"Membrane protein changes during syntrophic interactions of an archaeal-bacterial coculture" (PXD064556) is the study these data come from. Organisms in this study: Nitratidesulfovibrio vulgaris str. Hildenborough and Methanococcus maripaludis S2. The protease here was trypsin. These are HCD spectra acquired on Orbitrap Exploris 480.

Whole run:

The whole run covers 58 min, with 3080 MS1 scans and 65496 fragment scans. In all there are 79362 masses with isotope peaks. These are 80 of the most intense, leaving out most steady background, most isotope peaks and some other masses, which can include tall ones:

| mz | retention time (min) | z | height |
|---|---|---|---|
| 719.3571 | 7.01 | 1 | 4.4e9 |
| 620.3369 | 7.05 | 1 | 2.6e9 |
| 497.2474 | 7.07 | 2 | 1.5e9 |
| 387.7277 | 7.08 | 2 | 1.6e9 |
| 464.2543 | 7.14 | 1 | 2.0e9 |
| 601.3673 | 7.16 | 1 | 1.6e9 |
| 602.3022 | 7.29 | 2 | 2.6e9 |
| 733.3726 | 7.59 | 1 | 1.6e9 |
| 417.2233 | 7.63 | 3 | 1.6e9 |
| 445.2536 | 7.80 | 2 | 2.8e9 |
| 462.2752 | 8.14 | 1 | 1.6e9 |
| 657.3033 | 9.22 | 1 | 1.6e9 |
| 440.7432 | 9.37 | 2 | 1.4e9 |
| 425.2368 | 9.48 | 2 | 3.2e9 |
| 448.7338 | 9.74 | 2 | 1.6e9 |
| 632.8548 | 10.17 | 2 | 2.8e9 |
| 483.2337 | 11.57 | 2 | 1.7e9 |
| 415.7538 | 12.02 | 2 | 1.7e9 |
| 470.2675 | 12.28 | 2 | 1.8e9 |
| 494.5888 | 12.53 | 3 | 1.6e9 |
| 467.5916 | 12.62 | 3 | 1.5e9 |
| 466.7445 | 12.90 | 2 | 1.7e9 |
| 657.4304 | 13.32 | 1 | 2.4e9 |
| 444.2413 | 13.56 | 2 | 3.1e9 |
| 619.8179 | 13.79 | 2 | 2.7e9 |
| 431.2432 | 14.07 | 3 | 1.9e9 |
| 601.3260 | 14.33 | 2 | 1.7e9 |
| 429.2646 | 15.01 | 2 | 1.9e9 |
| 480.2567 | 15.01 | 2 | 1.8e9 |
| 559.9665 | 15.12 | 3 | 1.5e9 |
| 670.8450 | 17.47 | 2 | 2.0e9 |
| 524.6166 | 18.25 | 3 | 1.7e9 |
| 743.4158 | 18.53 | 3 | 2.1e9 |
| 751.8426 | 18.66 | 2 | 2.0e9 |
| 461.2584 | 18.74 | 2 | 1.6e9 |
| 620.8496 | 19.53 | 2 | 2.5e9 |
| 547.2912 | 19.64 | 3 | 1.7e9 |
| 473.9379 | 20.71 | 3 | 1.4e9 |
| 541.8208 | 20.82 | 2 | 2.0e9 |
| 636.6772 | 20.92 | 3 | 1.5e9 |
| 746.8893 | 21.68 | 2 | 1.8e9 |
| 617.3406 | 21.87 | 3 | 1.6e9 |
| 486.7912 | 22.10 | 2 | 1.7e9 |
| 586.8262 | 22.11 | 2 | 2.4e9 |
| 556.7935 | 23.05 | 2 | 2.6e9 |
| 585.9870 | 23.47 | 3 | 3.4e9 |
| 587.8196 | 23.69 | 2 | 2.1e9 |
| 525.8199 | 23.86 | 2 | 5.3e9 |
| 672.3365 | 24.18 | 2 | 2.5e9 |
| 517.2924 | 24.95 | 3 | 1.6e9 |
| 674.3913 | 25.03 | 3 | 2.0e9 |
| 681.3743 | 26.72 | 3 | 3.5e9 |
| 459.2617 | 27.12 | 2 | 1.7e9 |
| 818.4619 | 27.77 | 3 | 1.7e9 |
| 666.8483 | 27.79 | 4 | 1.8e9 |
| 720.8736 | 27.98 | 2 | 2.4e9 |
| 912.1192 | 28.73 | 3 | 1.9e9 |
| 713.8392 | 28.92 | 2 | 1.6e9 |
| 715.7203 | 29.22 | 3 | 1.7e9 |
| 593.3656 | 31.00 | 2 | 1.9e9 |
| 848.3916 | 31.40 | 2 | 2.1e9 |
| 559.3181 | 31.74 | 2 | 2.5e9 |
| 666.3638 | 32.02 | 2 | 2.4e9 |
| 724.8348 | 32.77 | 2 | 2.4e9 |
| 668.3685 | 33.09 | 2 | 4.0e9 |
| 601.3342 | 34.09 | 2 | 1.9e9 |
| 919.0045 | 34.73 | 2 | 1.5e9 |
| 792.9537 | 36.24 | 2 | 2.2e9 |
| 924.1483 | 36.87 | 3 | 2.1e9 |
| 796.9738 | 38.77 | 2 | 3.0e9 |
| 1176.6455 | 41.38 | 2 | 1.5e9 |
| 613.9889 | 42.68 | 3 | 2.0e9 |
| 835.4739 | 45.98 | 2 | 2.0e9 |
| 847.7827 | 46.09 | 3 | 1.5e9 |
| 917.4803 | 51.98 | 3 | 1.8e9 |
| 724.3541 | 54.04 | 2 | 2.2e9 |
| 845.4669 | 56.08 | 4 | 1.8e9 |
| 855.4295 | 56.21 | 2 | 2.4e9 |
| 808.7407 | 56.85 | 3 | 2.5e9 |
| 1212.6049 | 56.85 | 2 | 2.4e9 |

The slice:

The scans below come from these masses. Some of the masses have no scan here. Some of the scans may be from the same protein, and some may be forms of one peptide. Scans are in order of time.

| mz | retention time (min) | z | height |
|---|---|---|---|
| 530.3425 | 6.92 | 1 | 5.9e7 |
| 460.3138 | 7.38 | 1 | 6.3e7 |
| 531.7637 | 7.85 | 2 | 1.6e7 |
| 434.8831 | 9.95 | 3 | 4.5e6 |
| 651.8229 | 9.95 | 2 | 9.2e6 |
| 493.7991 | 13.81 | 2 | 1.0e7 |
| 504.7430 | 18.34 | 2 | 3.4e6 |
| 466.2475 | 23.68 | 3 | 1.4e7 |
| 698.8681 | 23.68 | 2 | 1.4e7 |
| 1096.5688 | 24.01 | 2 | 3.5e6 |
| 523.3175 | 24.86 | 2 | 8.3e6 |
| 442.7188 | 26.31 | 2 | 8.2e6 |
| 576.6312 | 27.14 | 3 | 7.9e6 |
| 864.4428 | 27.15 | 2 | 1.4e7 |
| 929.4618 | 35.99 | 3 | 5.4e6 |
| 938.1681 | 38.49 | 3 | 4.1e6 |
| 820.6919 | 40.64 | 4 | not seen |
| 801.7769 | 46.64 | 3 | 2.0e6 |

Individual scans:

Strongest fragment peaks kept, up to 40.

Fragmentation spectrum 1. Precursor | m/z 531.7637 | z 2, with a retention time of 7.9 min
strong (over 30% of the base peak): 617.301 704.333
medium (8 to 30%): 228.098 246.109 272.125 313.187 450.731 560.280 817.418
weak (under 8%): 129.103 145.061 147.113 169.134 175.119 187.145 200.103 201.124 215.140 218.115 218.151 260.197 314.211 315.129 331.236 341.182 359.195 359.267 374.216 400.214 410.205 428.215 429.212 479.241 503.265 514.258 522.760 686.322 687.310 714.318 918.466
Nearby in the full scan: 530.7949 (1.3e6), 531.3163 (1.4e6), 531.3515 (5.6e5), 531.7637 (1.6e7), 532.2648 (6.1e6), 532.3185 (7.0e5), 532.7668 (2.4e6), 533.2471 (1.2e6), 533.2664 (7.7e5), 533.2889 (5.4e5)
Hits:
* SGTLSGGEAQR 0.99
Identified fragments: b2 at 145.061 | y1 at 175.119 | TL-CO internal at 187.145 | AQ internal at 200.103 | LS internal at 201.124 | TL internal at 215.140 | a3 at 218.115 | b3-H2O at 228.098 | b3 at 246.109 | GGEA internal at 315.129 | b4-H2O at 341.182 | b4 at 359.195 | y3 at 374.216 | b5-H2O at 428.215 | y9-H2O²⁺ at 450.731 | y10-H2O²⁺ at 479.241 | p-H2O²⁺ at 522.760 | y5 at 560.280 | y6 at 617.301 | y7-H2O at 686.322 | y7-NH3 at 687.310 | y7 at 704.333 | y8 at 817.418 | y9 at 918.466

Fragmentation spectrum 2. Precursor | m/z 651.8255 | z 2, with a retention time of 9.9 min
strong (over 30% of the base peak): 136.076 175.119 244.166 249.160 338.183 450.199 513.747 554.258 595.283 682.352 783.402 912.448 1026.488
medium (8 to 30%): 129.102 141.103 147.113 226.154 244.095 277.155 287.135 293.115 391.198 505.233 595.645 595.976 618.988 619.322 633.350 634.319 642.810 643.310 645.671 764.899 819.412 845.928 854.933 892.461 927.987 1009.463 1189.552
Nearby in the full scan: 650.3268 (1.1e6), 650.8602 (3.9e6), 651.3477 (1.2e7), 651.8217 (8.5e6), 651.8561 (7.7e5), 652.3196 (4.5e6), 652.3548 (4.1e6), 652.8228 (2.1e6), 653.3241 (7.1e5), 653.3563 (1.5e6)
Hits:
* LYNETKSEYR 0.99
Identified fragments: Y immonium at 136.076 | y1 at 175.119 | NE internal at 244.095 | a2 at 249.160 | b2 at 277.155 | EY internal at 293.115 | y2 at 338.183 | b3 at 391.198 | y3-NH3 at 450.199 | y8-NH3²⁺ at 505.233 | y8²⁺ at 513.747 | y4 at 554.258 | y9²⁺ at 595.283 | p-H2O²⁺ at 642.810 | p-NH3²⁺ at 643.310 | y5 at 682.352 | y6 at 783.402 | y7 at 912.448 | y8-NH3 at 1009.463 | y8 at 1026.488 | y9 at 1189.552

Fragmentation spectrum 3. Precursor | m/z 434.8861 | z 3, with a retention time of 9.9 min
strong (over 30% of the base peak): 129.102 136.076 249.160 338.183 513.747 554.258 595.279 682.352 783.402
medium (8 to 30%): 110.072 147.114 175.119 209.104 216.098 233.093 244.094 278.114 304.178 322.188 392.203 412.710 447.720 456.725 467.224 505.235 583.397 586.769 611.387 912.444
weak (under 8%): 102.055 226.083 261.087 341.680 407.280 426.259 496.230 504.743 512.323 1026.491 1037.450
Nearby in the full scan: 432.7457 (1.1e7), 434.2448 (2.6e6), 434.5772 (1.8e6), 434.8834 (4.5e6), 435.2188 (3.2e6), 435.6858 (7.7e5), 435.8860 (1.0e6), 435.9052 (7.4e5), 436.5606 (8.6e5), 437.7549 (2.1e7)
Same neutral mass as scan 2, at another charge and at about the same time. Recurring here: that scan's y2, y4, y5, y6, y7, y8, y8²⁺ and y9²⁺.
Hits:
* LYNETKSEYR 0.99
Identified fragments: E immonium at 102.055 | Y immonium at 136.076 | y1 at 175.119 | NE-CO internal at 216.098 | NE-H2O internal at 226.083 | NE internal at 244.094 | a2 at 249.160 | YN internal at 278.114 | y2 at 338.183 | y5²⁺ at 341.680 | y6²⁺ at 392.203 | y7-H2O²⁺ at 447.720 | y7²⁺ at 456.725 | y3 at 467.224 | y8-H2O²⁺ at 504.743 | y8-NH3²⁺ at 505.235 | y8²⁺ at 513.747 | y4 at 554.258 | y9-NH3²⁺ at 586.769 | y9²⁺ at 595.279 | y5 at 682.352 | y6 at 783.402 | y7 at 912.444 | y8 at 1026.491

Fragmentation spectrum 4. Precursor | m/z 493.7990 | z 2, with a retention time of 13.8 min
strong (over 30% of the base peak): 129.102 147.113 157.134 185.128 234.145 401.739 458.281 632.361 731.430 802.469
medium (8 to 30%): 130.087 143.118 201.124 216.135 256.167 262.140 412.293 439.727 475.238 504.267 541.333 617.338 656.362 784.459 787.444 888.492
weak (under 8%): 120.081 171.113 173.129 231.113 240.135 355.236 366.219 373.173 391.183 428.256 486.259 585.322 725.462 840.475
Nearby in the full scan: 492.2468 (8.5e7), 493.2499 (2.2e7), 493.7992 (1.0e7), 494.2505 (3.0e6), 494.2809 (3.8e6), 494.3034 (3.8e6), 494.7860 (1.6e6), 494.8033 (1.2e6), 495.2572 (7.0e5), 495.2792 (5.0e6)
Hits:
* ALAVKIEDK 0.99
Identified fragments: y1-H2O at 129.102 | y1-NH3 at 130.087 | AV-CO internal at 143.118 | y1 at 147.113 | a2 at 157.134 | AV internal at 171.113 | b2 at 185.128 | b3 at 256.167 | y2 at 262.140 | b4 at 355.236 | y6²⁺ at 366.219 | y3-H2O at 373.173 | y3 at 391.183 | y7²⁺ at 401.739 | LAVK internal at 412.293 | y8²⁺ at 458.281 | y4-H2O at 486.259 | y4 at 504.267 | y5 at 632.361 | b7 at 725.462 | y6 at 731.430 | y7-H2O at 784.459 | y7 at 802.469

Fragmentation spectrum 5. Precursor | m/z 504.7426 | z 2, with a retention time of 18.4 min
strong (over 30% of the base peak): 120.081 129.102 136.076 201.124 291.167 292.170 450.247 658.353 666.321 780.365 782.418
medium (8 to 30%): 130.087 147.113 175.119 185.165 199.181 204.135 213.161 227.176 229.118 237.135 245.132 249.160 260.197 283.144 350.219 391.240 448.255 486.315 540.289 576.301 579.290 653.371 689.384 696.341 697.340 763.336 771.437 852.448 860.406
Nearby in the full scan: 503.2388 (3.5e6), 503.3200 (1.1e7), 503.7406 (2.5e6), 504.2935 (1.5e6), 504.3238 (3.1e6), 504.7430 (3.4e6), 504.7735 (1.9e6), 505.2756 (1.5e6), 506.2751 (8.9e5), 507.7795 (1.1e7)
Hits:
* DLNSEGFAR 0.99
Identified fragments: F immonium at 120.081 | y1 at 175.119 | a2 at 201.124 | b2 at 229.118 | y4 at 450.247 | y5 at 579.290 | y6 at 666.321 | y7 at 780.365

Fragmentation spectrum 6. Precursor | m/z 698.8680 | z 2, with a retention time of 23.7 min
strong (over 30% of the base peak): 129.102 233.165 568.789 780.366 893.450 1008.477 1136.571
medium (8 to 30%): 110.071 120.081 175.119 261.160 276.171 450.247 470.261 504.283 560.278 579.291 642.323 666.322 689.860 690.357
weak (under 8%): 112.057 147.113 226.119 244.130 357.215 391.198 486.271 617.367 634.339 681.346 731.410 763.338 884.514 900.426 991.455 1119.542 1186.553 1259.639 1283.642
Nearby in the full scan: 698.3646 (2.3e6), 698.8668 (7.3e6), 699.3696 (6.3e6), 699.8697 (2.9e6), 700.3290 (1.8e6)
Compared with scan 5, this peptide measures about 388.25 Da heavier. The peaks in common include that scan's y1, y4, y5, y6 and y7. Shifted by that mass: that scan's b2 to 617.367 (b5 here).
Hits:
* LFKDLNSEGFAR 0.99
Identified fragments: F immonium at 120.081 | y1 at 175.119 | a2 at 233.165 | KD internal at 244.130 | b2 at 261.160 | FK internal at 276.171 | KDL internal at 357.215 | FKD internal at 391.198 | y4 at 450.247 | b4-H2O at 486.271 | b4 at 504.283 | y10-NH3²⁺ at 560.278 | y10²⁺ at 568.789 | y5 at 579.291 | b5 at 617.367 | y11²⁺ at 642.323 | y6 at 666.322 | p-H2O²⁺ at 689.860 | p-NH3²⁺ at 690.357 | b6 at 731.410 | y7-NH3 at 763.338 | y7 at 780.366 | y8 at 893.450 | y9-NH3 at 991.455 | y9 at 1008.477 | y10-NH3 at 1119.542 | y10 at 1136.571 | y11 at 1283.642

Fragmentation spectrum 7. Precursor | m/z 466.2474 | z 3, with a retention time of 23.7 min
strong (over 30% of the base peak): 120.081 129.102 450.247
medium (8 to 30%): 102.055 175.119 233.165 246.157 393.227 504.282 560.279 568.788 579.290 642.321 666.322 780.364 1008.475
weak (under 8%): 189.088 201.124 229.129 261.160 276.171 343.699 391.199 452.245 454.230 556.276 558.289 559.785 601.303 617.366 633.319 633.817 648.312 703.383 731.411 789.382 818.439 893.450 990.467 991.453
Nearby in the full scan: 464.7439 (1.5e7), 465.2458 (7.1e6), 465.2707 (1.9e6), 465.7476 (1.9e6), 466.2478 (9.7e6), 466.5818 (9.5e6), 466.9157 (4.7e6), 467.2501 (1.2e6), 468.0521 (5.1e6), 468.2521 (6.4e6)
The same neutral mass as scan 6, in a different charge state and at about the same time. Recurring here: that scan's y4, y5, y6, y7, y8, y9, y10²⁺ and y11²⁺.
Hits:
* LFKDLNSEGFAR 0.99
Identified fragments: E immonium at 102.055 | F immonium at 120.081 | y1 at 175.119 | y2-NH3 at 229.129 | a2 at 233.165 | y2 at 246.157 | b2 at 261.160 | FK internal at 276.171 | FKD internal at 391.199 | y3 at 393.227 | y4 at 450.247 | b4 at 504.282 | y10-H2O²⁺ at 559.785 | y10-NH3²⁺ at 560.279 | y10²⁺ at 568.788 | y5 at 579.290 | b5 at 617.366 | y11-H2O²⁺ at 633.319 | y11-H2O²⁺+i at 633.817 | y11²⁺ at 642.321 | y6-H2O at 648.312 | y6 at 666.322 | b6 at 731.411 | y7 at 780.364 | b7 at 818.439 | y8 at 893.450 | y9-H2O at 990.467 | y9-NH3 at 991.453 | y9 at 1008.475

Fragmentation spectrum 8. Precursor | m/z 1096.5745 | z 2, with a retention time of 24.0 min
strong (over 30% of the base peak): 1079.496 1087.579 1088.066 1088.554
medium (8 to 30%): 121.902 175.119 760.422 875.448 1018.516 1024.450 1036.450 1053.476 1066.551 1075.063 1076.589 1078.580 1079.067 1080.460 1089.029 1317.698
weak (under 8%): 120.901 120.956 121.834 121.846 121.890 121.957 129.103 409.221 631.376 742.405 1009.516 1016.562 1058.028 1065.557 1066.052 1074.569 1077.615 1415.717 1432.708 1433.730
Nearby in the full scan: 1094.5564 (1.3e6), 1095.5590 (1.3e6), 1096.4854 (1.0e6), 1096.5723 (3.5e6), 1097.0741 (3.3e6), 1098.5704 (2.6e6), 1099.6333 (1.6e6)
Hits:
* IRVNGEIYRTDDEITLER 0.60
Identified fragments: y1 at 175.119 | y5 at 631.376 | y6-H2O at 742.405 | y6 at 760.422 | y7 at 875.448 | b17²⁺ at 1009.516 | p-NH3²⁺ at 1088.066 | b11 at 1317.698

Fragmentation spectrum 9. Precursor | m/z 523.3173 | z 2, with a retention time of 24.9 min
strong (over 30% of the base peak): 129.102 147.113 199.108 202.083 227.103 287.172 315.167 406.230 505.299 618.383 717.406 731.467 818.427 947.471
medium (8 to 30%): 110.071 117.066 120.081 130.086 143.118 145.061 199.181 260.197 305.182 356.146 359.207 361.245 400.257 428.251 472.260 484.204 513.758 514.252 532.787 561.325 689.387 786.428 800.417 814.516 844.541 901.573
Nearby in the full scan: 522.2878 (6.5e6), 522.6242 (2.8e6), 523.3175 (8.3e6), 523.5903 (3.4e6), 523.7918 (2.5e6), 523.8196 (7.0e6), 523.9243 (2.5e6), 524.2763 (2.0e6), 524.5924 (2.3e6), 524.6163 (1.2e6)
Hits:
* SGGLLIVTGTK 0.99
Identified fragments: a2 at 117.066 | y1-H2O at 129.102 | y1-NH3 at 130.086 | b2 at 145.061 | y1 at 147.113 | b3 at 202.083 | y3-H2O at 287.172 | y3 at 305.182 | b4 at 315.167 | a5 at 400.257 | y4 at 406.230 | b5 at 428.251 | y5 at 505.299 | y6 at 618.383 | y7 at 731.467 | y9 at 901.573

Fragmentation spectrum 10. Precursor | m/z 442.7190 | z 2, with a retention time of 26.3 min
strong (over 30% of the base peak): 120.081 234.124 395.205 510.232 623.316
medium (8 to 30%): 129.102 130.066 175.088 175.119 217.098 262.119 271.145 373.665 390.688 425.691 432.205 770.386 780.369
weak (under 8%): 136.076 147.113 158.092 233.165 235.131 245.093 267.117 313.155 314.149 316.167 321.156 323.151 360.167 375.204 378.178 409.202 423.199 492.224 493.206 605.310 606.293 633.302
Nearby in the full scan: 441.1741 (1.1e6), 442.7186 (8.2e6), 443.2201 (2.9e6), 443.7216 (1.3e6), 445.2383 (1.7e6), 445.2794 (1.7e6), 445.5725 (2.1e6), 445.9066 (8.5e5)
Hits:
* NFLDGYR 0.99
Identified fragments: F immonium at 120.081 | Y immonium at 136.076 | y1-NH3 at 158.092 | y1 at 175.119 | a2 at 234.124 | a2+i at 235.131 | b2-NH3 at 245.093 | b2 at 262.119 | y2-NH3 at 321.156 | b3 at 375.204 | y3-NH3 at 378.178 | y3 at 395.205 | y4-H2O at 492.224 | y4-NH3 at 493.206 | y4 at 510.232 | y5-H2O at 605.310 | y5-NH3 at 606.293 | y5 at 623.316 | y6 at 770.386

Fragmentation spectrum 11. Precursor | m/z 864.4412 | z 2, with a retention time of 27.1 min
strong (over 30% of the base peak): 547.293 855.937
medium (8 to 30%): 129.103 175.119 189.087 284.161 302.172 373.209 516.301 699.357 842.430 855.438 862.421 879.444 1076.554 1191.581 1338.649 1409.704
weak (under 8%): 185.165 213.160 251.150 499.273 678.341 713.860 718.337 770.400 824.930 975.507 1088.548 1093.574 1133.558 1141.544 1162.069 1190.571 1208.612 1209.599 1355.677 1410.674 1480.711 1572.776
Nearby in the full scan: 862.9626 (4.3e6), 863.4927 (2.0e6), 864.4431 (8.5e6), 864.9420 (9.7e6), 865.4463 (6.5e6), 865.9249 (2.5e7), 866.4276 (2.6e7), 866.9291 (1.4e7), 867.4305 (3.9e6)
Hits:
* STIAFDTIYAEGQRR 0.99
Identified fragments: y1 at 175.119 | b2 at 189.087 | b3-H2O at 284.161 | b3 at 302.172 | b4 at 373.209 | y4-NH3 at 499.273 | y4 at 516.301 | y9²⁺ at 547.293 | y11²⁺ at 678.341 | y6-NH3 at 699.357 | y12²⁺ at 713.860 | b7-H2O at 718.337 | y13²⁺ at 770.400 | p-H2O²⁺ at 855.438 | p-H2O²⁺+i at 855.937 | y7-NH3 at 862.421 | y7 at 879.444 | y8-NH3 at 975.507 | y9-NH3 at 1076.554 | y9 at 1093.574 | y10-NH3 at 1191.581 | y10 at 1208.612 | y11-NH3 at 1338.649 | y11 at 1355.677

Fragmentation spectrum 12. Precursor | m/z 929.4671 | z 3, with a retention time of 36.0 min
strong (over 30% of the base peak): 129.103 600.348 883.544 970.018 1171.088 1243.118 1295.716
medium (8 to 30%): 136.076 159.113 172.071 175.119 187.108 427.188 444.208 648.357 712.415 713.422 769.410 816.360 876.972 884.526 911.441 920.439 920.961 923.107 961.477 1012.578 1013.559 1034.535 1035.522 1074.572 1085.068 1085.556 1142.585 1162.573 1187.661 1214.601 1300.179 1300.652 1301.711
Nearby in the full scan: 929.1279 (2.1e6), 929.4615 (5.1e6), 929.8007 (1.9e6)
Hits:
* VSNGSGDTEWSQNKPWEGLIPQSIR with an M+1 precursor 0.90
* VSN(+0.98)GSGDTEWSQNKPWEGLIPQSIR 0.05
Either deamidation, or the instrument picked a heavier isotope.
Identified fragments, taking the likeliest candidate: a2 at 159.113 | NG internal at 172.071 | y1 at 175.119 | b2 at 187.108 | b5-H2O at 427.188 | y5 at 600.348 | y11²⁺ at 648.357 | y12²⁺ at 712.415 | y6 at 713.422 | y15²⁺ at 876.972 | y8 at 883.544 | p-H2O³⁺ at 923.107 | y16²⁺ at 970.018 | y9 at 1012.578 | y17²⁺ at 1034.535 | y18²⁺ at 1085.068 | y19²⁺ at 1142.585 | y20-NH3²⁺ at 1162.573 | y20²⁺ at 1171.088 | y21²⁺ at 1214.601 | y22²⁺ at 1243.118 | y11 at 1295.716

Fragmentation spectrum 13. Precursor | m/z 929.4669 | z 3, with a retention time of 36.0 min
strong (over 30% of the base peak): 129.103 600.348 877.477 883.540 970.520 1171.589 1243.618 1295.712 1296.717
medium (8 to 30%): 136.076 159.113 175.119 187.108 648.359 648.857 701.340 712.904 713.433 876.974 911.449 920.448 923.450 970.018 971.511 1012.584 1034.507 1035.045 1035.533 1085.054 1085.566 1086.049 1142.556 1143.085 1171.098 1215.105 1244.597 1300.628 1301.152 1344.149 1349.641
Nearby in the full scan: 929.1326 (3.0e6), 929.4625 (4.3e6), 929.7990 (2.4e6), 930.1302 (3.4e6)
Hits:
* VSN(+0.98)GSGDTEWSQNKPWEGLIPQSIR 0.50
* VSNGSGDTEWSQN(+0.98)KPWEGLIPQSIR 0.20
* VSNGSGDTEWSQNKPWEGLIPQSIR with an M+1 precursor 0.15
Either deamidation, or the instrument picked a heavier isotope.
Identified fragments, taking the likeliest candidate: a2 at 159.113 | y1 at 175.119 | b2 at 187.108 | y5 at 600.348 | y11²⁺ at 648.359 | y11²⁺+i at 648.857 | y6 at 713.433 | y15²⁺ at 876.974 | y15²⁺+i at 877.477 | y8 at 883.540 | p-H2O³⁺ at 923.450 | y16²⁺ at 970.018 | y16²⁺+i at 970.520 | y9 at 1012.584 | y18²⁺ at 1085.054 | y20²⁺ at 1171.098 | y11 at 1295.712 | y11+i at 1296.717 | y23²⁺ at 1300.628 | y24²⁺ at 1344.149

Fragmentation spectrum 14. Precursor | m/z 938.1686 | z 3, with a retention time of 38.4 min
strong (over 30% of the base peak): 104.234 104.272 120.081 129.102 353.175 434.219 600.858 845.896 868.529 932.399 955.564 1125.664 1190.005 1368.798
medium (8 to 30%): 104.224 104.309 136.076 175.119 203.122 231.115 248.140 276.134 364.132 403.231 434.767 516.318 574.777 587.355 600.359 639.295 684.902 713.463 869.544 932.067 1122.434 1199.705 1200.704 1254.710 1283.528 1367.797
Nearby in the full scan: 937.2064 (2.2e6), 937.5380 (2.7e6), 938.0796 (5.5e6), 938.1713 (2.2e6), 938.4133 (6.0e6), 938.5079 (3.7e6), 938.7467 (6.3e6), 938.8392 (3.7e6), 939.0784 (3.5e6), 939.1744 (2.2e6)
Hits:
* QFLGLMNKPDVDSIEGLSPAIAIQQK 0.90
Identified fragments: F immonium at 120.081 | y1-H2O at 129.102 | a2 at 248.140 | b2 at 276.134 | y3 at 403.231 | y8²⁺ at 434.767 | y4 at 516.318 | y5 at 587.355 | y8 at 868.529 | y9 at 955.564 | y11 at 1125.664 | y12 at 1254.710 | y13 at 1367.797

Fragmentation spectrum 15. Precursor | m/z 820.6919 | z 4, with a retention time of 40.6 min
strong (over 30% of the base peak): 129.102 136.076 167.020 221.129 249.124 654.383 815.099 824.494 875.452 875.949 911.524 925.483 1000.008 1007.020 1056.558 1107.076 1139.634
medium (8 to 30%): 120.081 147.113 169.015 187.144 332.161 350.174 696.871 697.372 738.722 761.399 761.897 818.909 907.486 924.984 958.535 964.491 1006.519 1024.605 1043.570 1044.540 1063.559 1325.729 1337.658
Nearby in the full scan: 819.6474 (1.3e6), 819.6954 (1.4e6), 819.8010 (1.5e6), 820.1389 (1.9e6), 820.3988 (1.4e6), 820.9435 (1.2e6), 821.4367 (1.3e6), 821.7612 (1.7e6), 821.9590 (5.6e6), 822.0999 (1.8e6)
Hits:
* LATQIGSNLTGVLYVLDEPSIGLHQRDNQK 0.90
Identified fragments: y1-H2O at 129.102 | Y immonium at 136.076 | y1 at 147.113 | y12²⁺ at 696.871 | y12²⁺+i at 697.372 | y13²⁺ at 761.399 | y13²⁺+i at 761.897 | y14²⁺ at 818.909 | y15²⁺ at 875.452 | y15²⁺+i at 875.949 | y16²⁺ at 924.984 | y16²⁺+i at 925.483 | y17²⁺ at 1006.519 | y17²⁺+i at 1007.020 | b11 at 1056.558

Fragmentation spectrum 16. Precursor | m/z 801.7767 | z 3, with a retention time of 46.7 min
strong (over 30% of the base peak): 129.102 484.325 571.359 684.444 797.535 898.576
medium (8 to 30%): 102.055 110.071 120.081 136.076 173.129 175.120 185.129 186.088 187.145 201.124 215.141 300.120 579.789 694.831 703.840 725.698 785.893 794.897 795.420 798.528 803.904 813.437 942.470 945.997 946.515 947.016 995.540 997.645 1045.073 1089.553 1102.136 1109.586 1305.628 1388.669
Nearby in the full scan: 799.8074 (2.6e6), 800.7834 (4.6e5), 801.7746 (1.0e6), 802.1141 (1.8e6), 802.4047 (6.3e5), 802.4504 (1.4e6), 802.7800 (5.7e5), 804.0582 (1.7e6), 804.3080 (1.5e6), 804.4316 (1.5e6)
Hits:
* IAEKIEEEFSETVTILSPIVR 0.99
Identified fragments: E immonium at 102.055 | F immonium at 120.081 | TV-CO internal at 173.129 | y1 at 175.120 | b2 at 185.129 | TI-CO internal at 187.145 | TV internal at 201.124 | TI internal at 215.141 | y4 at 484.325 | y5 at 571.359 | b10-H2O²⁺ at 579.789 | y6 at 684.444 | b12-H2O²⁺ at 694.831 | b12²⁺ at 703.840 | b14-H2O²⁺ at 794.897 | b7-H2O at 795.420 | y7 at 797.535 | b14²⁺ at 803.904 | b7 at 813.437 | y8 at 898.576 | y9 at 997.645 | b9 at 1089.553 | b11 at 1305.628 | b12-H2O at 1388.669

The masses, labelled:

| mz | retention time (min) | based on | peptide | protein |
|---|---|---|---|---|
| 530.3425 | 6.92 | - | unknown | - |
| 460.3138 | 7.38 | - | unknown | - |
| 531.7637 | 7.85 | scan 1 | SGTLSGGEAQR | uvrA |
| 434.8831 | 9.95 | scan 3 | LYNETKSEYR | uvrA |
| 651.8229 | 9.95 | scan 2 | LYNETKSEYR | uvrA |
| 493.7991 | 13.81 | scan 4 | ALAVKIEDK | uvrA |
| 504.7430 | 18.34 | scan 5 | DLNSEGFAR | uvrA |
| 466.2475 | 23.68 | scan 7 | LFKDLNSEGFAR | uvrA |
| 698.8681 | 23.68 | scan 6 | LFKDLNSEGFAR | uvrA |
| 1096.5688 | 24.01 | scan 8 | IRVNGEIYRTDDEITLER (uncertain) | uvrA, if the peptide is right |
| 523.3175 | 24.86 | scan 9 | SGGLLIVTGTK | uvrA |
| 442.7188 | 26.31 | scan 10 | NFLDGYR | uvrA |
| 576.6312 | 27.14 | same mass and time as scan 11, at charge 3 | STIAFDTIYAEGQRR | uvrA |
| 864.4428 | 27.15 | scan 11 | STIAFDTIYAEGQRR | uvrA |
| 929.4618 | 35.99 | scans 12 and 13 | VSNGSGDTEWSQNKPWEGLIPQSIR with an M+1 precursor | uvrA |
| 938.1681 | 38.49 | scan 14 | QFLGLMNKPDVDSIEGLSPAIAIQQK | uvrA |
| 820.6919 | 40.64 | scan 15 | LATQIGSNLTGVLYVLDEPSIGLHQRDNQK | uvrA |
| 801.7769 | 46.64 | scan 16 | IAEKIEEEFSETVTILSPIVR | uvrA |

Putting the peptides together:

- Scans 1, 2, 3, 4, 5, 6, 7, 9, 10, 11, 12, 13, 14, 15 and 16: 12 peptides of UvrABC system protein A (uvrA, Q6LZA0). These scans cover residues 38-52, 63-88, 135-155, 164-175, 226-236, 310-316, 358-392, 417-425, 483-493 and 496-525 of its 951 residues. Scan 8 may belong here too.